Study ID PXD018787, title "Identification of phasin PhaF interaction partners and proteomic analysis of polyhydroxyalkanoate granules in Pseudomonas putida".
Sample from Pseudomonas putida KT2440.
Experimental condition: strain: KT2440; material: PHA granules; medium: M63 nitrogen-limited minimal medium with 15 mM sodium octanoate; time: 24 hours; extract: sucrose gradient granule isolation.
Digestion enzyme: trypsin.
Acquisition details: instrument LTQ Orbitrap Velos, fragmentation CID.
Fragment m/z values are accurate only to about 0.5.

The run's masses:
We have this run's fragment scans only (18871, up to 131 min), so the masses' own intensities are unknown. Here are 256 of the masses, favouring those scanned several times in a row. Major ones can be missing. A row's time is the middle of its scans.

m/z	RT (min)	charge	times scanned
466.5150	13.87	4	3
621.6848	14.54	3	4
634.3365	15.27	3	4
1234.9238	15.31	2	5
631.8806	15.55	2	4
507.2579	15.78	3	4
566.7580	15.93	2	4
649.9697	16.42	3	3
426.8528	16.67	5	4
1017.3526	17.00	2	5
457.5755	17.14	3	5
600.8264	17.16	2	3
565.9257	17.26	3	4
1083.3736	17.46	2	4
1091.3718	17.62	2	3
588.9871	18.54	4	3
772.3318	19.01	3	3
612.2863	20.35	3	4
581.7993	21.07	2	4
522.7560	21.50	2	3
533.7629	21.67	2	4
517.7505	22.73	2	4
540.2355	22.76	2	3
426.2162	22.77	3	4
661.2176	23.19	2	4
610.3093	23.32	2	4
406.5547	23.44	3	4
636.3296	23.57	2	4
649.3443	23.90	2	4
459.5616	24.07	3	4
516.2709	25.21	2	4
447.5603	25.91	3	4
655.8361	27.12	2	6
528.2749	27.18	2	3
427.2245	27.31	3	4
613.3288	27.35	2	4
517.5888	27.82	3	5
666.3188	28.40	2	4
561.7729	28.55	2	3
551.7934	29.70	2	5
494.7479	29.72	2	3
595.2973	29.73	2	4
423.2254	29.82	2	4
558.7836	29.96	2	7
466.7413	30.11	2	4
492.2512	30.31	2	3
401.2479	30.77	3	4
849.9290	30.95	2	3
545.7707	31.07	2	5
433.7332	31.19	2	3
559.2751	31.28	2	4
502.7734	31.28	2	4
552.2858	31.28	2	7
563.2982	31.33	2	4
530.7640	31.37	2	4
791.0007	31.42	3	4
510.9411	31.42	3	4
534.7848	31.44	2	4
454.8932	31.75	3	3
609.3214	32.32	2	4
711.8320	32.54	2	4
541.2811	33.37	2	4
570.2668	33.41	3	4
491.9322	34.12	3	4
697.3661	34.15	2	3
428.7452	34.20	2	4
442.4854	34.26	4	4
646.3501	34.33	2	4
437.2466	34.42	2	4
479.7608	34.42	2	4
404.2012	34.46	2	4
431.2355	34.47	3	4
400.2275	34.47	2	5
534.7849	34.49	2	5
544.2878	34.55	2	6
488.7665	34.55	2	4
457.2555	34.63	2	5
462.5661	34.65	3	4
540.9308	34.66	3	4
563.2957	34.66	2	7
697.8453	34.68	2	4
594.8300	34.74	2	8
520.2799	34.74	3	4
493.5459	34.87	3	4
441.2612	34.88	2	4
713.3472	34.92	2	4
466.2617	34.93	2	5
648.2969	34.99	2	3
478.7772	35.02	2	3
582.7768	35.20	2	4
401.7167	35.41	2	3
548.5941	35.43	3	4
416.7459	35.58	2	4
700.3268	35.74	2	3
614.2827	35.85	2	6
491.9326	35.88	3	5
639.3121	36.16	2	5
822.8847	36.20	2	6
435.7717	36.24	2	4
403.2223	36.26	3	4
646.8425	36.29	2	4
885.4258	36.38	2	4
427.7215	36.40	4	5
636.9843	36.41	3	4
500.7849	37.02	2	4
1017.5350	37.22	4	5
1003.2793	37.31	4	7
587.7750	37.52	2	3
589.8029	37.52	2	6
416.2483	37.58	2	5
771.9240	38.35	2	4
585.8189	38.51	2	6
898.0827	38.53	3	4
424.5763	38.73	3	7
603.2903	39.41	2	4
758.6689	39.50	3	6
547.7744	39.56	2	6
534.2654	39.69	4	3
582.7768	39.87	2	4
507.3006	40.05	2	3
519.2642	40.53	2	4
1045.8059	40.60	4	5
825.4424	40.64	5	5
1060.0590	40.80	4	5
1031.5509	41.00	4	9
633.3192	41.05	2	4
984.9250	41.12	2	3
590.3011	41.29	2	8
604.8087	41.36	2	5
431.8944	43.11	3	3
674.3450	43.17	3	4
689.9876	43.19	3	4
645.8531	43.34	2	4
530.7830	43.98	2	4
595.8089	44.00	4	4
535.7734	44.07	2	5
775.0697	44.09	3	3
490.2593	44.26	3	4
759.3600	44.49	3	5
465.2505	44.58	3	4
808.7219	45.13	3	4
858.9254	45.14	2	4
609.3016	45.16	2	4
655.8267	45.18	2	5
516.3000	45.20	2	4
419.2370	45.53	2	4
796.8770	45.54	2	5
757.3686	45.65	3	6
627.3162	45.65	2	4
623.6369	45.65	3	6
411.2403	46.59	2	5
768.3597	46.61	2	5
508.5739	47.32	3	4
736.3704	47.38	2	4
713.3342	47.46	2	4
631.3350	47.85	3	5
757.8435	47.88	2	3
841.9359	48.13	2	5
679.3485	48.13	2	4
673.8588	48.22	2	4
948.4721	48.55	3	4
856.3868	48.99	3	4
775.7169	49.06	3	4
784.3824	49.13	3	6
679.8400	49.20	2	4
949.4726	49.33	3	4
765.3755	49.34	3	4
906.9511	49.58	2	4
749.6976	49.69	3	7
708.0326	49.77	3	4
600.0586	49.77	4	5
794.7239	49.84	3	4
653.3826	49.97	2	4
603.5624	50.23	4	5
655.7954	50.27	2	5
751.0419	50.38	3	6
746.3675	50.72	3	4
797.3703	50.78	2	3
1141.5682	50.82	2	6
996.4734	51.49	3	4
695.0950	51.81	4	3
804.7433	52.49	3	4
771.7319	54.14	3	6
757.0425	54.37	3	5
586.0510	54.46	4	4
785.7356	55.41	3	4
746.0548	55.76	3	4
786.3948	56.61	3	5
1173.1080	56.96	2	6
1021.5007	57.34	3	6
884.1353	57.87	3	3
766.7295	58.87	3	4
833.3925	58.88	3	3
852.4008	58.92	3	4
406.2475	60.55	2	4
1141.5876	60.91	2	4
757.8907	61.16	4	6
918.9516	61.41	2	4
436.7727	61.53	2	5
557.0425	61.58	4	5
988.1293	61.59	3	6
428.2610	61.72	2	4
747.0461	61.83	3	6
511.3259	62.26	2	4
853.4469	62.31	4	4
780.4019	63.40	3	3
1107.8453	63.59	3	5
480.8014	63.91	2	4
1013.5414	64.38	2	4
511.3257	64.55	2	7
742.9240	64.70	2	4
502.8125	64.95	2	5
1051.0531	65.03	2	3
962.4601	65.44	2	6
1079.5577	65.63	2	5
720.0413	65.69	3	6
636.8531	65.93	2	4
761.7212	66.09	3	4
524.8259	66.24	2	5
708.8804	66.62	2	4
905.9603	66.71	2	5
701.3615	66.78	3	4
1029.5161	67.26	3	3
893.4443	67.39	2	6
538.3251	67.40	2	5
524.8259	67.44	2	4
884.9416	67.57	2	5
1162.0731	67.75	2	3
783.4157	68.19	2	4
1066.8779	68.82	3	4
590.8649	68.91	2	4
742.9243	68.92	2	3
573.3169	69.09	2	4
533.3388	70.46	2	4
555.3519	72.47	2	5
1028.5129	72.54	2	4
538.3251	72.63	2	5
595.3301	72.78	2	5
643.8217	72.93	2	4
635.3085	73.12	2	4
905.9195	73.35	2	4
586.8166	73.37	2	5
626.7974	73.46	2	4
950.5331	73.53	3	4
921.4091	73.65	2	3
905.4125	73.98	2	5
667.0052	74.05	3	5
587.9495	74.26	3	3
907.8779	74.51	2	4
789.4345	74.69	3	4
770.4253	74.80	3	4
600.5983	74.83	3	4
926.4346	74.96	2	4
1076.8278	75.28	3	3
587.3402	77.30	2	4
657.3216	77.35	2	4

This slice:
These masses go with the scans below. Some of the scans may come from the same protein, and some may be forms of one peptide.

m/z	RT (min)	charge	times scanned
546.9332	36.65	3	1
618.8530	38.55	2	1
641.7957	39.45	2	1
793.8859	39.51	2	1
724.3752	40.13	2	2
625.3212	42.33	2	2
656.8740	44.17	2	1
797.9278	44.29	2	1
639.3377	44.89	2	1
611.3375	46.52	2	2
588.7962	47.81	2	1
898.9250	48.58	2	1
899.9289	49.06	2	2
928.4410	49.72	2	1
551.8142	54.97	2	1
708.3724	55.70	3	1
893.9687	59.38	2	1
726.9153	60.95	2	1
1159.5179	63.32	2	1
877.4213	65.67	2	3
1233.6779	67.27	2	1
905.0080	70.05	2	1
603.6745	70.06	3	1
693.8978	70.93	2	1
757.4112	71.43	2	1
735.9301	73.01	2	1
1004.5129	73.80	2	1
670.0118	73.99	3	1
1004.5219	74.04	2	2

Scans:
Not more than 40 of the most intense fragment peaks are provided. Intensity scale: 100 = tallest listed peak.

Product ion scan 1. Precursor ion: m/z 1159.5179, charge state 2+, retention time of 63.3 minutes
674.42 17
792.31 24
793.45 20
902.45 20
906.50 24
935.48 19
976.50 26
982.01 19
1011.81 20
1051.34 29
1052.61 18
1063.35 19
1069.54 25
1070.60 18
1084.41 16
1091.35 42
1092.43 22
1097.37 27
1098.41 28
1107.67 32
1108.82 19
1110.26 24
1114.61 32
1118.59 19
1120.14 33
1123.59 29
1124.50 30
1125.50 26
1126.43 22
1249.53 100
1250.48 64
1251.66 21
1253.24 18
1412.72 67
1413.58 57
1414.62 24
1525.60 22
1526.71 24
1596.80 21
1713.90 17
Peak assignments: y8 (792.31) | y10 +AI (976.50) | y11 +D (1091.35) | y13 +GT (1249.53) | y14 +Y (1412.72) | y15 +L (1525.60) | y16 +A (1596.80) | b8 (906.50) | b9 +Y (1069.54) | b14 (1526.71) | b9-H2O (1051.34) | a10 (1098.41) | b9 M+1 (1070.60) | y11 M+1 (1092.43) | y13 M+1 (1250.48)
Best hit: WGSLYDALYGTDAISDEGGAEK (90%)

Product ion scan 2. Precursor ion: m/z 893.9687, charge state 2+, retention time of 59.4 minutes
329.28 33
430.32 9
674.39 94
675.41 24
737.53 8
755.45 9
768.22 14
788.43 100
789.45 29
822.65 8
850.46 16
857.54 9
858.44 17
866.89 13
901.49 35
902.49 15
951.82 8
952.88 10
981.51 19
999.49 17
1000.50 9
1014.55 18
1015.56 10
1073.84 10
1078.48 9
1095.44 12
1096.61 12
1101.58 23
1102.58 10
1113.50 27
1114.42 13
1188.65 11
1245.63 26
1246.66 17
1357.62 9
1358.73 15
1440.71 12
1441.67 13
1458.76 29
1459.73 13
Peak assignments: y3 +PGR (329.28) | y4 +T (430.32) | y6 +PF (674.39) | y7 +N (788.43) | y8 +I (901.49) | y9 +L (1014.55) | y10 +S (1101.58) | y11 +S (1188.65) | y12 +G (1245.63) | y13 +L (1358.73) | b10 (999.49) | b11 +N (1113.50) | b13 +PF (1357.62) | b14 +T (1458.76) | b10-H2O (981.51) | b14-H2O (1440.71) | b14-NH3 (1441.67) | a9 (858.44) | y6 M+1 (675.41) | y7 M+1 (789.45) | y8 M+1 (902.49) | b10 M+1 (1000.50) | y9 M+1 (1015.56) | y10 M+1 (1102.58) | b11 M+1 (1114.42) | y12 M+1 (1246.66) | b14 M+1 (1459.73)
Best hit: IEGELGSSLINPFTPGR (99%)

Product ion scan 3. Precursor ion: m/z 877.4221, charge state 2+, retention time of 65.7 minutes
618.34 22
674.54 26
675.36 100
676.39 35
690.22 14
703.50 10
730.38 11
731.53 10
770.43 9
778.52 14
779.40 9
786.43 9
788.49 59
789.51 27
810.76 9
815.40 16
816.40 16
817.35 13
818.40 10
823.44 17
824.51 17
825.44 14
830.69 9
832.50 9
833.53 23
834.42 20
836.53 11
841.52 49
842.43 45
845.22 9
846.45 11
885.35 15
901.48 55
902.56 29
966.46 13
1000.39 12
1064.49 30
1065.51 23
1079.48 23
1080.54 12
Peak assignments: y6 (618.34) | y7 +G (675.36) | y8 +L (788.49) | y9 +L (901.48) | y10 +Y (1064.49) | y12++ +PW (674.54) | b6 (690.22) | b8 +YL (966.46) | b9 +L (1079.48) | y8-H2O (770.43) | y7 M+1 (676.39) | y8 M+1 (789.51) | y9 M+1 (902.56) | y10 M+1 (1065.51) | b9 M+1 (1080.54)
Best hit: AYDGPWYLLGGDDALK (90%)

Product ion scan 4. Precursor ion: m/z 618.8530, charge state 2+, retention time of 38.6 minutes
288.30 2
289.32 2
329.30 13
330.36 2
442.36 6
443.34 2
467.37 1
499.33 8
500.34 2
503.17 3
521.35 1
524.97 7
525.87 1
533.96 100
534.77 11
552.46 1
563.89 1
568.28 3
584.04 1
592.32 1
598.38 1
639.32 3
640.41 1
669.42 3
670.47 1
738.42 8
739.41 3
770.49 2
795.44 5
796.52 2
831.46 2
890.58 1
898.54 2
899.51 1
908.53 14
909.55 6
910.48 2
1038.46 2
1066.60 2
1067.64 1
Peak assignments: y3 +PGR (329.30) | y4 +I (442.36) | y5 +G (499.33) | y6 +V (598.38) | y7 +A (669.42) | y8 +T (770.49) | y12++ (533.96) | b7 (568.28) | b8 +A (639.32) | b9 +V (738.42) | b10 +G (795.44) | b11 +I (908.53) | y12-H2O++ (524.97) | y4 M+1 (443.34) | y5 M+1 (500.34) | b8 M+1 (640.41) | y7 M+1 (670.47) | b9 M+1 (739.41) | b10 M+1 (796.52) | b11 M+1 (909.55)
Best hit: AVPAGATAVGIPGR (99%)

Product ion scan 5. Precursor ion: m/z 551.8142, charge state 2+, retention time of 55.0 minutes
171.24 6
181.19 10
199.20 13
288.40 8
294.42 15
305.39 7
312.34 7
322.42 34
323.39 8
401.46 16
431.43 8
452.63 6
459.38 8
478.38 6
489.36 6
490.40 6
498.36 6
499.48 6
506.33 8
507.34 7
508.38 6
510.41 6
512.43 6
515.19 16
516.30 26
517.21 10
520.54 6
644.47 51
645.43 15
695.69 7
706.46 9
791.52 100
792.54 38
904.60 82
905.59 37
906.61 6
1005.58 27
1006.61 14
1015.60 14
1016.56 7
Peak assignments: y2 +IR (288.40) | y3 +I (401.46) | y5 +NE (644.47) | y6 +F (791.52) | y7 +I (904.60) | y8 +T (1005.58) | b2 +PT (199.20) | b3 +I (312.34) | b4 +F (459.38) | y4-H2O (512.43) | b2-H2O (181.19) | a2 (171.24) | a4 (431.43) | y5 M+1 (645.43) | y6 M+1 (792.54) | y7 M+1 (905.59) | y8 M+1 (1006.61)
Best hit: PTIFNEIIR (99%)

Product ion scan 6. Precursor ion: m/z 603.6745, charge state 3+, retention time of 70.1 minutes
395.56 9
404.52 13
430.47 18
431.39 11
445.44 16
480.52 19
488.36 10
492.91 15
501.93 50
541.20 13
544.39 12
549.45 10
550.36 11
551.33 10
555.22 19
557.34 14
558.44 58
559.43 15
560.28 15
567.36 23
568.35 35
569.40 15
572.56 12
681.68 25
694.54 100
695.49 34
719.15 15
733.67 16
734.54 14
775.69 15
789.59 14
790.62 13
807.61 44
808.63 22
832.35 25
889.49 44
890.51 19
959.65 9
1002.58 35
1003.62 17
Peak assignments: y4 (430.47) | y6 +TY (694.54) | y7 +L (807.61) | y7++ (404.52) | y11++ (567.36) | b4 (488.36) | b9 (889.49) | b9++ (445.44) | b10 +L (1002.58) | b10++ (501.93) | b11++ +L (558.44) | b14++ +TYG (719.15) | b15++ +L (775.69) | y7-H2O (789.59) | b5-H2O (557.34) | b10-H2O++ (492.91) | b13-H2O++ (681.68) | b16++ or b8 (832.35) | y6 M+1 (695.49) | y7 M+1 (808.63) | b9 M+1 (890.51) | b10 M+1 (1003.62)
Best hit: NPIYSTGVGLLTYGLLK (99%)

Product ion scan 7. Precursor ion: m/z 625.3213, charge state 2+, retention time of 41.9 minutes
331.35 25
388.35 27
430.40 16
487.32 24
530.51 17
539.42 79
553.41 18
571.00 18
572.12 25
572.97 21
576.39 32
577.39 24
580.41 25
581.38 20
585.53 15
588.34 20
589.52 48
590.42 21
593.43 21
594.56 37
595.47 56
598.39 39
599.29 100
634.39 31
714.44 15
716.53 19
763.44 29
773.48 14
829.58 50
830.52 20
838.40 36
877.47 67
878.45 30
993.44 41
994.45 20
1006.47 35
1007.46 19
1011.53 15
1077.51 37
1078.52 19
Peak assignments: y3 +ALK (331.35) | y4 +V (430.40) | y5 +F (577.39) | y6 +E[Carbamidomethyl] (763.44) | y7 +N (877.47) | y8 +E (1006.47) | y9 +A (1077.51) | y9++ (539.42) | b5 (487.32) | y7 M+1 (878.45) | y8 M+1 (1007.46) | y9 M+1 (1078.52)
Best hit: ATAENE[Carbamidomethyl]FVALK (50%) or ATAENEFVALK[Carbamidomethyl] (10%) or another sequence or form (40%)
The site of the modification is ambiguous.

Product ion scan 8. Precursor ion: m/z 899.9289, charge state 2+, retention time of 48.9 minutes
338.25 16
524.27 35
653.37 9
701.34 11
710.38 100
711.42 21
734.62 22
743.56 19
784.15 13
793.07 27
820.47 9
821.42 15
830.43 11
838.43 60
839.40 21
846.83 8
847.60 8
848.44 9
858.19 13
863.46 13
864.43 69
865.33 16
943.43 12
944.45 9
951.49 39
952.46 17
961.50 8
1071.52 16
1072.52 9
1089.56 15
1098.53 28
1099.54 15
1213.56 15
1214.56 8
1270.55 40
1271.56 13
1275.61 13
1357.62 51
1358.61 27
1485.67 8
Peak assignments: y2 +YR (338.25) | y4 +GE (524.27) | y5 +E (653.37) | y6 +G (710.38) | y7 +Q (838.43) | y8 +L (951.49) | y9 +F (1098.53) | y10 +D (1213.56) | y11 +G (1270.55) | y12 +S (1357.62) | y13 +Q (1485.67) | y13++ (743.56) | y14++ +V (793.07) | b7 (701.34) | b8 +F (848.44) | b9 +L (961.50) | b10 +Q (1089.56) | b12 +GE (1275.61) | y7-NH3 (821.42) | b8-H2O (830.43) | b9-H2O (943.43) | b10-H2O (1071.52) | a8 or y7-H2O (820.47) | y6 M+1 (711.42) | y7 M+1 (839.40) | y8 M+1 (952.46) | y9 M+1 (1099.54) | y10 M+1 (1214.56) | y11 M+1 (1271.56) | y12 M+1 (1358.61)
Best hit: LTVQSGDFLQGEGEYR (99%)

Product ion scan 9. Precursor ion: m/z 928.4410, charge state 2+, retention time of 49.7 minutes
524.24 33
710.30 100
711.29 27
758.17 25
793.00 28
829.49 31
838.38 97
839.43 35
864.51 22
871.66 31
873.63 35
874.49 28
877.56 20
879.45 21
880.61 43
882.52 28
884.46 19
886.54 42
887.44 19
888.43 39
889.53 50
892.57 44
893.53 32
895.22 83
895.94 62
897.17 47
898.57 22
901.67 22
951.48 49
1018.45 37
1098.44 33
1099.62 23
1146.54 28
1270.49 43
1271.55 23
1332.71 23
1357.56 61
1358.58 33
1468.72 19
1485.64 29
Peak assignments: y4 (524.24) | y6 +GE (710.30) | y7 +Q (838.38) | y8 +L (951.48) | y9 +F (1098.44) | y11 +GD (1270.49) | y12 +S (1357.56) | y13 +Q (1485.64) | y14++ +V (793.00) | b7 (758.17) | b9 +FL (1018.45) | b10 +Q (1146.54) | b12 +GE (1332.71) | b8-NH3 (888.43) | y6 M+1 (711.29) | y7 M+1 (839.43) | y9 M+1 (1099.62) | y11 M+1 (1271.55) | y12 M+1 (1358.58)
Best hit: [Carbamidomethyl]-LTVQSGDFLQGEGEYR (45%) or another sequence or form (55%)

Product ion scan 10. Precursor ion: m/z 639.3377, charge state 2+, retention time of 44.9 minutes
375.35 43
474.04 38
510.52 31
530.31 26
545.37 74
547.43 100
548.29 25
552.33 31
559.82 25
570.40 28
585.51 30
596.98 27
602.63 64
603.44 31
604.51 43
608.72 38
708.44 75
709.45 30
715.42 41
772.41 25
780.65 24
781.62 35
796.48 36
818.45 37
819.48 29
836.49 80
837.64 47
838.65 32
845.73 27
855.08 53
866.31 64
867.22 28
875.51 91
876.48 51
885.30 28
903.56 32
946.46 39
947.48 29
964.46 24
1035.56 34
Peak assignments: y3 +LDK (375.35) | y5 +GL (545.37) | y6 +Y (708.44) | y7 +Q (836.49) | y8 +Q (964.46) | y9 +A (1035.56) | b5 (570.40) | b8 +YGL (903.56) | b5-H2O (552.33) | b6-H2O (715.42) | b7-H2O (772.41) | y6 M+1 (709.45) | y7 M+1 (837.64)
Best hit: ELAQQYGLLDK (99%)

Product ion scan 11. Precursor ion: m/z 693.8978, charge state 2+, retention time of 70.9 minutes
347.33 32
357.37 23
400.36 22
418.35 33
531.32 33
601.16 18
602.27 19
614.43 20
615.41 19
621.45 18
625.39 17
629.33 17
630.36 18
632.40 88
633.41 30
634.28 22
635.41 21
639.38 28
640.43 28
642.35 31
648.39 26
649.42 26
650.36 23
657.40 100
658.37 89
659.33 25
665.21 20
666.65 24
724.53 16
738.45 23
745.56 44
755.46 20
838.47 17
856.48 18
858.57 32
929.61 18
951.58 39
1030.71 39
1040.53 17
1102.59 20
Peak assignments: y3 +TAR (347.33) | y4 +A (418.35) | y5 +L (531.32) | y6 +T (632.40) | y7 +L (745.56) | y8 +L (858.57) | y9 +A (929.61) | y10 +T (1030.71) | b3 +NEI (357.37) | b6 +TAL (642.35) | b7 +L (755.46) | b8 +T (856.48) | b10 +LA (1040.53) | y4-H2O (400.36) | b6-NH3 (625.39) | b7-NH3 (738.45) | b8-H2O (838.47) | b9-H2O (951.58) | y6-H2O or a6 (614.43) | y6 M+1 (633.41)
Best hit: NEITALLTLATAR (99%)

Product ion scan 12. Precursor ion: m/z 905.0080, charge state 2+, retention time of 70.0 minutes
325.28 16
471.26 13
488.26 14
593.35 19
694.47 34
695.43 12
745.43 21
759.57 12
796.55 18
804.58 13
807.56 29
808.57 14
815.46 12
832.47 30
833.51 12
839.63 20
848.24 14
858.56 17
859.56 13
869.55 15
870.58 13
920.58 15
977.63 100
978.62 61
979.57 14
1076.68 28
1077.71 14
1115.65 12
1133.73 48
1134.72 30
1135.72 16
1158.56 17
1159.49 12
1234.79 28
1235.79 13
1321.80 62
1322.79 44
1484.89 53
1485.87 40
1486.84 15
The same neutral mass as scan 6, in a different charge state and at about the same time. Shared peaks include that scan's b4, y6 and y7.
Peak assignments: y5 (593.35) | y6 +T (694.47) | y7 +L (807.56) | y8 +L (920.58) | y9 +G (977.63) | y10 +V (1076.68) | y11 +G (1133.73) | y12 +T (1234.79) | y13 +S (1321.80) | y14 +Y (1484.89) | y16++ +PI (848.24) | b3 +NPI (325.28) | b4 +Y (488.26) | b8 (832.47) | b11 +GLL (1115.65) | b4-NH3 (471.26) | b8-NH3 (815.46) | y6 M+1 (695.43) | y7 M+1 (808.57) | b8 M+1 (833.51) | y9 M+1 (978.62) | y10 M+1 (1077.71) | y11 M+1 (1134.72) | y12 M+1 (1235.79) | y13 M+1 (1322.79) | y14 M+1 (1485.87)
Best hit: NPIYSTGVGLLTYGLLK (99%)

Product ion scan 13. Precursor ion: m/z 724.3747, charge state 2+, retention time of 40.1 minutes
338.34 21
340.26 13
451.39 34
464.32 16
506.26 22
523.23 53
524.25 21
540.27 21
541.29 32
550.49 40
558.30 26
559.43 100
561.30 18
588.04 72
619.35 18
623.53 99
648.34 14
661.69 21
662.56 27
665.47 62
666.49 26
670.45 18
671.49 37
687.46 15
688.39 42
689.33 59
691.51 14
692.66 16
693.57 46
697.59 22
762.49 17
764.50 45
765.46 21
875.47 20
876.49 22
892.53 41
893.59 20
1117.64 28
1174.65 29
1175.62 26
Peak assignments: y2 +YR (338.34) | y3 +I (451.39) | y4 +V (550.49) | y5 +D (665.47) | y6 +V (764.50) | y7 +Q (892.53) | y9 +PQ (1117.64) | y9++ (559.43) | y10 +G (1174.65) | y10++ (588.04) | y11++ +A (623.53) | y5-NH3 (648.34) | y7-NH3 (875.47) | y5 M+1 (666.49) | y7 M+1 (893.59) | y10 M+1 (1175.62)
Best hit: TTAGPQQVDVIYR (99%)

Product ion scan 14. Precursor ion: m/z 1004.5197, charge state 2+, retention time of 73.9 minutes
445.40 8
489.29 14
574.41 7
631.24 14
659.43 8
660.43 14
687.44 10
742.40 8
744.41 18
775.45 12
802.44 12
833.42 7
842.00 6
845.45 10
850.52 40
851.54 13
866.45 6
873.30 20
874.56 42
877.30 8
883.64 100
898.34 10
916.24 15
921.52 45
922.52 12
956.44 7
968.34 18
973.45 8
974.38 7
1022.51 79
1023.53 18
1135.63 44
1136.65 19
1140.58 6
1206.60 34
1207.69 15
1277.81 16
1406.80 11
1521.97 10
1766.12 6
Peak assignments: y5 (445.40) | y7 +LE (687.44) | y8 +Y (850.52) | y9 +A (921.52) | y10 +T (1022.51) | y11 +L (1135.63) | y12 +A (1206.60) | y13 +A (1277.81) | y14 +E (1406.80) | y15 +D (1521.97) | y17 +PF (1766.12) | y17++ (883.64) | b7 (802.44) | b8 +A (873.30) | y8-NH3 (833.42) | y17-H2O++ (874.56) | b11-H2O (1140.58) | a8 (845.45) | y8 M+1 (851.54) | y9 M+1 (922.52) | y10 M+1 (1023.53) | y11 M+1 (1136.65) | y12 M+1 (1207.69)
Best hit: IEPFDEAALTAYLEAAGVK (90%)

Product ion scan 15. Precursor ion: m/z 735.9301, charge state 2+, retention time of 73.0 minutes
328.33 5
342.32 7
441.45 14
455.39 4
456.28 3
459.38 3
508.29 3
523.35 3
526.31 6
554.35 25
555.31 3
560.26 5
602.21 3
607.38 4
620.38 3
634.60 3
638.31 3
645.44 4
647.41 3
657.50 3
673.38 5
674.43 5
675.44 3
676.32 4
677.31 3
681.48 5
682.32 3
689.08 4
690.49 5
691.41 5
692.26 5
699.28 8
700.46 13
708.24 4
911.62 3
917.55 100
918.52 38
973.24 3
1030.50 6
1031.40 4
Peak assignments: y5 (560.26) | y6 +I (673.38) | y8 +PF (917.55) | y8++ (459.38) | y9 +L (1030.50) | b4 (441.45) | b5 +L (554.35) | b8 +PFI (911.62) | a5 (526.31) | b5 M+1 (555.31) | y8 M+1 (918.52) | y9 M+1 (1031.40)
Best hit: VLDLLPFIGNLEK (90%)

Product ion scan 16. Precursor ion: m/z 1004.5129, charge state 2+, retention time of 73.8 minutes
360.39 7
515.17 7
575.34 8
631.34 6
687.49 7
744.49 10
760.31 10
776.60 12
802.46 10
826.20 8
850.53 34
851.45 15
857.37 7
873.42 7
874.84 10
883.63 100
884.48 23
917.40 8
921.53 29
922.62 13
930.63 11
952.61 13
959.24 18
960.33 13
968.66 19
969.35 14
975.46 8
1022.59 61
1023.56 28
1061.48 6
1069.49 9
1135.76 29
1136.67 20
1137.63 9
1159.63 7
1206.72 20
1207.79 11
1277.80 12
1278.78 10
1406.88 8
The same precursor as scan 14 and at about the same time. Shared peaks include that scan's y8, y9, y10, y11, y12, y13, y14 and y17++.
Peak assignments: y7 (687.49) | y8 +Y (850.53) | y9 +A (921.53) | y10 +T (1022.59) | y11 +L (1135.76) | y12 +A (1206.72) | y13 +A (1277.80) | y14 +E (1406.88) | y17++ +PFD (883.63) | b7 (802.46) | b8 +A (873.42) | y16-H2O++ (826.20) | b10-H2O (1069.49) | y8 M+1 (851.45) | y9 M+1 (922.62) | y10 M+1 (1023.56) | y11 M+1 (1136.67) | y12 M+1 (1207.79) | y13 M+1 (1278.78)
Best hit: IEPFDEAALTAYLEAAGVK (99%)

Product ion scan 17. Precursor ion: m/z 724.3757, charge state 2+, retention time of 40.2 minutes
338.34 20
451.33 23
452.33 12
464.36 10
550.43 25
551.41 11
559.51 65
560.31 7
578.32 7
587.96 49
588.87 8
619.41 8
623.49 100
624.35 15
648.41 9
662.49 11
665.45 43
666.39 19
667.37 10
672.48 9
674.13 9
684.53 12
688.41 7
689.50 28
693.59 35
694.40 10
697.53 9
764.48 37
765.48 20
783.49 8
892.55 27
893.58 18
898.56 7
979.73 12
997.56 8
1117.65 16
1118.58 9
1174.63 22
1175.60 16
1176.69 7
The same precursor as scan 13 and at about the same time. Recurring here: that scan's y5, y6, y7, y9, y9++, y10, y10++ and y11++.
Peak assignments: y2 +YR (338.34) | y3 +I (451.33) | y4 +V (550.43) | y5 +D (665.45) | y6 +V (764.48) | y7 +Q (892.55) | y9 +PQ (1117.65) | y9++ (559.51) | y10 +G (1174.63) | y10++ (587.96) | y11++ +A (623.49) | y12++ +T (674.13) | b7 (684.53) | b8 +V (783.49) | b9 +D (898.56) | b10 +V (997.56) | y5-NH3 (648.41) | y4 M+1 (551.41) | y7 M+1 (893.58) | y9 M+1 (1118.58) | y10 M+1 (1175.60)
Best hit: TTAGPQQVDVIYR (99%)

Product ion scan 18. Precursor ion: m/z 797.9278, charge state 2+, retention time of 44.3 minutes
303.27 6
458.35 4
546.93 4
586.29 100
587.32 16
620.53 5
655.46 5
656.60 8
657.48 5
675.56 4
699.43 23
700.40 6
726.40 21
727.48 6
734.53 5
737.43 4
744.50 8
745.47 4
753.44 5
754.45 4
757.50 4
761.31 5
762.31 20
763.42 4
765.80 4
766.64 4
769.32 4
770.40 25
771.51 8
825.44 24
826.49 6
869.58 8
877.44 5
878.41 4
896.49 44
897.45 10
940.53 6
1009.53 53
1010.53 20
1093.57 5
Peak assignments: y2 +QR (303.27) | y5 +PAD (586.29) | y6 +I (699.43) | y7 +A (770.40) | y8 +V (869.58) | y9 +A (940.53) | b6 (655.46) | b7 +A (726.40) | b8 +V (825.44) | b9 +A (896.49) | b10 +I (1009.53) | y7-NH3 (753.44) | y5 M+1 (587.32) | y6 M+1 (700.40) | b7 M+1 (727.48) | y7 M+1 (771.51) | b8 M+1 (826.49) | b9 M+1 (897.45) | b10 M+1 (1010.53)
Best hit: [Carbamidomethyl]-VLDAAQAVAIPADQR (40%) or another sequence or form (60%)

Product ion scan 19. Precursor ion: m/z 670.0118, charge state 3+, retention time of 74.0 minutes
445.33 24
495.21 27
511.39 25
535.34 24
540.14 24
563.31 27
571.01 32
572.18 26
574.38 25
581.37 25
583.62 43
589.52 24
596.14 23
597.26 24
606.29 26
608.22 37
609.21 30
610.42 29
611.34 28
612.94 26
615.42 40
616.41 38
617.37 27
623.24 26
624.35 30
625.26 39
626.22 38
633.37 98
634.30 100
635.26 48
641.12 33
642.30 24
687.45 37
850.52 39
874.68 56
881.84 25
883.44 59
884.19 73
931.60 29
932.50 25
Same neutral mass as scan 16, in a different charge state and at about the same time. The peaks in common include that scan's y7, y8 and y17++.
Peak assignments: y5 (445.33) | y6 +E (574.38) | y7 +L (687.45) | y8 +Y (850.52) | y17++ (883.44) | b17++ (881.84) | b18++ +V (931.60) | b10-H2O++ (535.34) | b11-H2O++ (571.01)
Best hit: IEPFDEAALTAYLEAAGVK (90%)

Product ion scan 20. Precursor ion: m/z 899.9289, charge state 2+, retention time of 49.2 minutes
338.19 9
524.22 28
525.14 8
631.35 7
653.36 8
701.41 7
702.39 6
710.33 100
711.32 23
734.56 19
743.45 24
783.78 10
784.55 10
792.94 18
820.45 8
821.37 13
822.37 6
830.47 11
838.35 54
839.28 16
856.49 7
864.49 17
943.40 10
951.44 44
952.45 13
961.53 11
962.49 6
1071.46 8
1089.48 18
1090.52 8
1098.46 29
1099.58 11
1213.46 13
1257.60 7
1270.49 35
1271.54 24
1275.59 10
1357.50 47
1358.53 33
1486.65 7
The same precursor as scan 8 and at about the same time. The peaks in common include scan 8's y7, y8, y9, y10, y11, y12, y13++ and y14++.
Peak assignments: y2 +YR (338.19) | y4 +GE (524.22) | y5 +E (653.36) | y6 +G (710.33) | y7 +Q (838.35) | y8 +L (951.44) | y9 +F (1098.46) | y10 +D (1213.46) | y11 +G (1270.49) | y12 +S (1357.50) | y13++ +Q (743.45) | y14++ +V (792.94) | b7 (701.41) | b9 +FL (961.53) | b10 +Q (1089.48) | b12 +GE (1275.59) | y7-NH3 (821.37) | y14-H2O++ (783.78) | b8-H2O (830.47) | b9-H2O (943.40) | b10-H2O (1071.46) | b12-H2O (1257.60) | a8 or y7-H2O (820.45) | y4 M+1 (525.14) | y6 M+1 (711.32) | y7-NH3 M+1 (822.37) | y7 M+1 (839.28) | y8 M+1 (952.45) | b9 M+1 (962.49) | b10 M+1 (1090.52) | y9 M+1 (1099.58) | y11 M+1 (1271.54) | y12 M+1 (1358.53)
Best hit: LTVQSGDFLQGEGEYR (99%)

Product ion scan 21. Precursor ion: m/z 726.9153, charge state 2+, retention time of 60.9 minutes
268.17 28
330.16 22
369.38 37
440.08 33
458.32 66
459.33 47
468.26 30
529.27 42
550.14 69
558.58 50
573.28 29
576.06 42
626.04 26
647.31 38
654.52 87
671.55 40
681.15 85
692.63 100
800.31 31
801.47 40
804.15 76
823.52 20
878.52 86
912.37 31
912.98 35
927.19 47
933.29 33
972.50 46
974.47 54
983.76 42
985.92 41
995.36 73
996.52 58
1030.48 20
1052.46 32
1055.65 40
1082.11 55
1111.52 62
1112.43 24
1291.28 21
Peak assignments: y4 (458.32) | y8 (912.37) | y9 +A (983.76) | y11 +GA (1111.52) | b7 (654.52) | b9-H2O (878.52) | y11 M+1 (1112.43)
Best hit: EVLGAALELVPDVK (90%)

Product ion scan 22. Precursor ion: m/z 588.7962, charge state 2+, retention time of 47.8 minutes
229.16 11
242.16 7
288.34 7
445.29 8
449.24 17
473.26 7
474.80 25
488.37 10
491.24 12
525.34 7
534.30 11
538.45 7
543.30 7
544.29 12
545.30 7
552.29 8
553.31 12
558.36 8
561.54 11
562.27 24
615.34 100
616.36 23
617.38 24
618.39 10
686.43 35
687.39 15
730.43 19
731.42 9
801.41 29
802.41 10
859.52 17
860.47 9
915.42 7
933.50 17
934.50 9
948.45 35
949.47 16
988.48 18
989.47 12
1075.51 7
Peak assignments: y2 +LR (288.34) | y5 +PTE (615.34) | y6 +A (686.43) | y7 +D (801.41) | y8 +F (948.45) | y8++ (474.80) | b2 +ID (229.16) | b4 +FD (491.24) | b5 +A (562.27) | b4-H2O (473.26) | b5-H2O (544.29) | a5 (534.30) | y5 M+1 (616.36) | y6 M+1 (687.39) | y7 M+1 (802.41) | y8 M+1 (949.47)
Best hit: IDFDAPTELR (99%)

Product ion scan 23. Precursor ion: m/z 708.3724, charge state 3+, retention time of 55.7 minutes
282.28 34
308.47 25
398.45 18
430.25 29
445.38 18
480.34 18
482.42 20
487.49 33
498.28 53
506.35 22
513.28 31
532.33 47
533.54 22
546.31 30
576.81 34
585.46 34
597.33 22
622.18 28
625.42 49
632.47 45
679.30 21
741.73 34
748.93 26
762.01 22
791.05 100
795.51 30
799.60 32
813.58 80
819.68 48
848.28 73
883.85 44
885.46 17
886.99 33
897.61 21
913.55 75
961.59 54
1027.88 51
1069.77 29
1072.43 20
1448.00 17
Peak assignments: y7 (741.73) | y9 +AA (883.85) | y11 +DA (1069.77) | y13++ +HG (632.47) | b4 (430.25) | b11++ (585.46) | y16++ or b16++ (791.05)
Best hit: DDAQLIGFHGDAAAPTAVLLK (60%) or another sequence or form (40%)

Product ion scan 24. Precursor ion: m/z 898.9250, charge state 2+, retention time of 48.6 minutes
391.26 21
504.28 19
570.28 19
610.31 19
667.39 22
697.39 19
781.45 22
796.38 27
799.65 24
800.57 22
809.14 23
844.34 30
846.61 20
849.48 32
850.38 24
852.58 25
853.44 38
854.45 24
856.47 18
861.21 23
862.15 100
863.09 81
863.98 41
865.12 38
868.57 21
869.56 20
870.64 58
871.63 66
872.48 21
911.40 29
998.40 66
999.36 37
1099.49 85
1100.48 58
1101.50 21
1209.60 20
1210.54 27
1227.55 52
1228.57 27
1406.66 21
Peak assignments: y3 +SER (391.26) | y4 +L (504.28) | y5 +Y (667.39) | y6 +E (796.38) | y7 +D (911.40) | y8 +S (998.40) | y9 +T (1099.49) | y10 +Q (1227.55) | b5 (570.28) | b12 (1406.66) | y10-H2O (1209.60) | y10-NH3 (1210.54) | b7-H2O (781.45) | y8 M+1 (999.36) | y9 M+1 (1100.48) | y10 M+1 (1228.57)
Best hit: LVDELQTSDEYLSER (99%)

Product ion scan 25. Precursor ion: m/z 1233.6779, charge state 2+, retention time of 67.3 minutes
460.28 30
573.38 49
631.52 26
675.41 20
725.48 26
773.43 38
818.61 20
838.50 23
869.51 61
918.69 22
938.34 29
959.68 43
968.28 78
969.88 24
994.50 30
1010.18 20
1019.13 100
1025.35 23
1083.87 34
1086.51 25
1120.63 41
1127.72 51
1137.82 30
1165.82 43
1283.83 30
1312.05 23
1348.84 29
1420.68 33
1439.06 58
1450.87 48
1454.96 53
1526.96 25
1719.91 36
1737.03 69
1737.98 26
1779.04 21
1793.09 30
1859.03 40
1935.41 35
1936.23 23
Peak assignments: y4 (460.28) | y5 +L (573.38) | y7 +VT (773.43) | y12 (1283.83) | y14 +GN (1454.96) | y17 +PNA (1737.03) | y19 +PT (1935.41) | y19++ (968.28) | y22++ +GFT (1120.63) | b18 (1793.09) | b10-H2O (994.50) | y17 M+1 (1737.98) | y19 M+1 (1936.23)
Best hit: LLGFTPTPNAGNAPQLTVTLAELK (90%)

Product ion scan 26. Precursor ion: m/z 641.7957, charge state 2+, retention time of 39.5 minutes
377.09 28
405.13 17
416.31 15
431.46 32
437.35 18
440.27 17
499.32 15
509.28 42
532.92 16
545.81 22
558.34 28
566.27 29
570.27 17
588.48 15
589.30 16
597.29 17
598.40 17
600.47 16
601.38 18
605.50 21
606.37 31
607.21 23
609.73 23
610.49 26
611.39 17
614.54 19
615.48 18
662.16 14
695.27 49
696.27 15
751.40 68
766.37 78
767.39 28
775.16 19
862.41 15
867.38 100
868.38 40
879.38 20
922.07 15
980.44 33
Peak assignments: y3 +FDR (437.35) | y4 +E (566.27) | y5 +E (695.27) | y6 +A (766.37) | y7 +T (867.38) | y8 +L (980.44) | y11++ +SGA (598.40) | b5 (416.31) | b6-H2O (499.32) | b7-H2O (570.27) | y5 M+1 (696.27) | y6 M+1 (767.39) | y7 M+1 (868.38)
Best hit: SSGALTAEEFDR (99%)

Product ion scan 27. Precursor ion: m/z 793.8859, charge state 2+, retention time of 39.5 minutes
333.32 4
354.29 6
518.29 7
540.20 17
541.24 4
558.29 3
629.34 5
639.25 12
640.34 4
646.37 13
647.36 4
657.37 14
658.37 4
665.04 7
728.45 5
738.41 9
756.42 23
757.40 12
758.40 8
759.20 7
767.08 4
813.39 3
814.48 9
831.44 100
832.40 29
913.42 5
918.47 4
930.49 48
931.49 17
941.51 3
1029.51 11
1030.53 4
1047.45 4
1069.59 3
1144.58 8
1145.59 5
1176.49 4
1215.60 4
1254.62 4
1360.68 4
Peak assignments: y3 +SAR (333.32) | y5 +NA (518.29) | y6 +Q (646.37) | y8 +GQ (831.44) | y9 +V (930.49) | y10 +V (1029.51) | y11 +D (1144.58) | y12 +A (1215.60) | y13++ +L (665.04) | b5 (558.29) | b6 +V (657.37) | b7 +V (756.42) | b9 +GQ (941.51) | b10 +Q (1069.59) | b12 +NA (1254.62) | y8-NH3 (814.48) | b3-H2O (354.29) | b5-H2O (540.20) | b6-H2O (639.25) | b7-H2O (738.41) | a7 (728.45) | y6 M+1 (647.36) | b6 M+1 (658.37) | y8 M+1 (832.40) | y9 M+1 (931.49) | y10 M+1 (1030.53) | y11 M+1 (1145.59)
Best hit: EELADVVGQQNASAR (99%)

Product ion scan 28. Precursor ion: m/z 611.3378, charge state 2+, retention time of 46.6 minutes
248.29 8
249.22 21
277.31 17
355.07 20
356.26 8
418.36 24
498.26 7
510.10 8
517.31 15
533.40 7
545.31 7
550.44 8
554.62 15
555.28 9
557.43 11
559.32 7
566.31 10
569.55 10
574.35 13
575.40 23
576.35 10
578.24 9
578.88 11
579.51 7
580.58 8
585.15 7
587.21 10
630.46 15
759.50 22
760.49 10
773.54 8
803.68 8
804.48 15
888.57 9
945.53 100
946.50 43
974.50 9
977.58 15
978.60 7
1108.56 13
Peak assignments: y2 +TK (248.29) | y4 +AV (418.36) | y5 +V (517.31) | y6 +L (630.46) | y7 +E (759.50) | y8 +E (888.57) | y9 +G (945.53) | y10 +Y (1108.56) | b2 +IY (277.31) | b7 (804.48) | b9 +AV (974.50) | b5-H2O (574.35) | a2 (249.22) | y7 M+1 (760.49) | y9 M+1 (946.50)
Best hit: IYGEELVAVTK (99%)

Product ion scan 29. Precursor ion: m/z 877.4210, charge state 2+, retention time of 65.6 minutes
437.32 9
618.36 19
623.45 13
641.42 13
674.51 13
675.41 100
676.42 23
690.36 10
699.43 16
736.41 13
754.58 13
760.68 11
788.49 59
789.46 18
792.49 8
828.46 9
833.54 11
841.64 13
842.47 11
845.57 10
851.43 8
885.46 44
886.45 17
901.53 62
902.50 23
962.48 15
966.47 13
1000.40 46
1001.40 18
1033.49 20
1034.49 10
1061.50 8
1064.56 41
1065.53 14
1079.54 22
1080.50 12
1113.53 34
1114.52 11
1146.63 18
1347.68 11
The same precursor as scan 3 and at about the same time. Shared peaks include scan 3's b8, b9, y6, y7, y8, y9, y10 and y12++.
Peak assignments: y6 (618.36) | y7 +G (675.41) | y8 +L (788.49) | y9 +L (901.53) | y10 +Y (1064.56) | y12 +PW (1347.68) | y12++ (674.51) | y14++ +DG (760.68) | b6 (690.36) | b8 +YL (966.47) | b9 +L (1079.54) | b9-H2O (1061.50) | y7 M+1 (676.42) | y8 M+1 (789.46) | y9 M+1 (902.50) | y10 M+1 (1065.53) | b9 M+1 (1080.50)
Best hit: AYDGPWYLLGGDDALK (99%)

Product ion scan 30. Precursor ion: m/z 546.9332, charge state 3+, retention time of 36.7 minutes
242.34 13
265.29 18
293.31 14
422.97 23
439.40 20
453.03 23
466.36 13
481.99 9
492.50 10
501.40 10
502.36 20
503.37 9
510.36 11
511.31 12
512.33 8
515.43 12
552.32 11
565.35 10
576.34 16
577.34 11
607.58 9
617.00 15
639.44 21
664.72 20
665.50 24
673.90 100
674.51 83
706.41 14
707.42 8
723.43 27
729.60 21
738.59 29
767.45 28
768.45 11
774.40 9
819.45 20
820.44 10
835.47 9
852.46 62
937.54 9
Peak assignments: y3 +TYR (439.40) | y4 +L (552.32) | y5 +S (639.44) | y7 +GA (767.45) | y9 +GI (937.54) | y12++ +SAH (617.00) | y13++ +N (673.90) | y14++ +E (738.59) | b2 +YE (293.31) | b5 +NSA (565.35) | a2 (265.29) | y7 M+1 (768.45)
Best hit: YENSAHGIGASLTYR (99%)

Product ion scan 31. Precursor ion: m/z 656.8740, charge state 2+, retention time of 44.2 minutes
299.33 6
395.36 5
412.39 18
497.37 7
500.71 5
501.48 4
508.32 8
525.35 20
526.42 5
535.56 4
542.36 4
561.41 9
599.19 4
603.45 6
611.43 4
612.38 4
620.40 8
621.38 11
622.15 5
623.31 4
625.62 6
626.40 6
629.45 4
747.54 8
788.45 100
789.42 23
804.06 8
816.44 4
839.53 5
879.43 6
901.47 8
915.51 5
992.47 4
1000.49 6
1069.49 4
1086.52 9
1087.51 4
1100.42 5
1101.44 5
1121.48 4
Peak assignments: y6 (620.40) | y8 +PA (788.45) | y9 +L (901.47) | y11 +NA (1086.52) | b4 (412.39) | b5 +L (525.35) | y6-NH3 (603.45) | y11-NH3 (1069.49) | b4-NH3 (395.36) | b5-NH3 (508.32) | a5 (497.37) | b5 M+1 (526.42) | y8 M+1 (789.42) | y11 M+1 (1087.51)
Best hit: LINALPASADISK (90%)

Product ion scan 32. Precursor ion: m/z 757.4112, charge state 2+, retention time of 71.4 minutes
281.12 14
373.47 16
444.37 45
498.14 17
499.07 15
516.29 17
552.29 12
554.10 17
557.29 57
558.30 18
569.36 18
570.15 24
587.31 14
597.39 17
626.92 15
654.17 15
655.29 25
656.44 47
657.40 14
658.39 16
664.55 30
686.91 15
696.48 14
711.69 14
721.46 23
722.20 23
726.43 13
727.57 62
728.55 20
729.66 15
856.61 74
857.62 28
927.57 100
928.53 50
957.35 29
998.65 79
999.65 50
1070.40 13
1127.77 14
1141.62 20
Peak assignments: y3 +LLK (373.47) | y4 +A (444.37) | y5 +L (557.29) | y6 +V (656.44) | y7 +A (727.57) | y8 +E (856.61) | y9 +A (927.57) | y10 +A (998.65) | y13++ +SNQ (664.55) | b5 (516.29) | b6 +A (587.31) | b7 +A (658.39) | b10 +EAV (957.35) | b12 +LA (1141.62) | b6-H2O (569.36) | y5 M+1 (558.30) | y6 M+1 (657.40) | y7 M+1 (728.55) | y8 M+1 (857.62) | y9 M+1 (928.53) | y10 M+1 (999.65)
Best hit: DASNQAAEAVLALLK (99%)

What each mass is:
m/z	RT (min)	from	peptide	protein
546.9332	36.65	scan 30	YENSAHGIGASLTYR	Long-chain fatty acid transporter (Q88M85)
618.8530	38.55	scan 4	AVPAGATAVGIPGR	cysE
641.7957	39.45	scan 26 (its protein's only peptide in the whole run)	SSGALTAEEFDR	Immunity protein (Q88MJ5) (rests on one peptide)
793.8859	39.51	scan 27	EELADVVGQQNASAR	gapB
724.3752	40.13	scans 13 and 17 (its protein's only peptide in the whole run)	TTAGPQQVDVIYR	Circularly permuted ATP-grasp type 2 domain-containing protein (Q88JG1) (rests on one peptide)
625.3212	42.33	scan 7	ATAENE[Carbamidomethyl]FVALK (uncertain)	-
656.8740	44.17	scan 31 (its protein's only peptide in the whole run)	LINALPASADISK	argS (rests on one peptide)
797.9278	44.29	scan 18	[Carbamidomethyl]-VLDAAQAVAIPADQR (only a guess)	ftsA, if the peptide is right
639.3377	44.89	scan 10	ELAQQYGLLDK	ugpQ
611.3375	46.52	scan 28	IYGEELVAVTK	rsfS
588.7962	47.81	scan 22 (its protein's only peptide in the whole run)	IDFDAPTELR	Cyclic diguanosine monophosphate-binding protein (Q88E26) (rests on one peptide)
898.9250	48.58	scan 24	LVDELQTSDEYLSER	sohB
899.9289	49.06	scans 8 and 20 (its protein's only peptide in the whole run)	LTVQSGDFLQGEGEYR	Uncharacterized protein (Q88LS9) (rests on one peptide)
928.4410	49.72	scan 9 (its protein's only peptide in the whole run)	[Carbamidomethyl]-LTVQSGDFLQGEGEYR (only a guess)	Uncharacterized protein (Q88LS9), if the peptide is right (rests on one peptide)
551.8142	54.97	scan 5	PTIFNEIIR	Uncharacterized protein (A0A140FW13)
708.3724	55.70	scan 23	DDAQLIGFHGDAAAPTAVLLK (uncertain)	glcB, if the peptide is right
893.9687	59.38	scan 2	IEGELGSSLINPFTPGR	Long-chain fatty acid transporter (Q88M85)
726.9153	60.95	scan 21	EVLGAALELVPDVK	ugpQ
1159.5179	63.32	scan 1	WGSLYDALYGTDAISDEGGAEK	glcB
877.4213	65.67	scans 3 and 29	AYDGPWYLLGGDDALK	Uncharacterized protein (A0A140FW13)
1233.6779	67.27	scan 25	LLGFTPTPNAGNAPQLTVTLAELK	Lipoprotein (Q88PU5)
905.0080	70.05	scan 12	NPIYSTGVGLLTYGLLK	ftsA
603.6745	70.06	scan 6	NPIYSTGVGLLTYGLLK	ftsA
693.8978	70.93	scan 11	NEITALLTLATAR	sohB
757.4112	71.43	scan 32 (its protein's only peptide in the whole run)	DASNQAAEAVLALLK	lpxB (rests on one peptide)
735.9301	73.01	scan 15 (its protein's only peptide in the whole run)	VLDLLPFIGNLEK	O-antigen ligase-related domain-containing protein (Q88I70) (rests on one peptide)
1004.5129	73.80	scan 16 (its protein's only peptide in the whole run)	IEPFDEAALTAYLEAAGVK	Ring-cleaving dioxygenase (Q88JS9) (rests on one peptide)
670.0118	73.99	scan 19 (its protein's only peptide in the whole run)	IEPFDEAALTAYLEAAGVK	Ring-cleaving dioxygenase (Q88JS9) (rests on one peptide)
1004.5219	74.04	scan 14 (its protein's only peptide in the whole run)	IEPFDEAALTAYLEAAGVK	Ring-cleaving dioxygenase (Q88JS9) (rests on one peptide)

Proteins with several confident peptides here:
- Scans 2 and 30: 2 peptides of Long-chain fatty acid transporter (PP_1689, Q88M85). These scans cover residues 174-190 and 406-420 of its 421 residues.
- Scans 3, 5 and 29: 2 peptides of Uncharacterized protein (PP_5464, A0A140FW13). These scans cover residues 2-10 and 60-75 of its 145 residues.
- Scans 10 and 21: 2 peptides of Glycerophosphoryl diester phosphodiesterase (ugpQ, Q88KY7). These scans cover residues 125-135 and 144-157 of its 238 residues.
- Scans 11 and 24: 2 peptides of Inner membrane peptidase (sohB, Q88G04). These scans cover residues 113-125 and 281-295 of its 339 residues.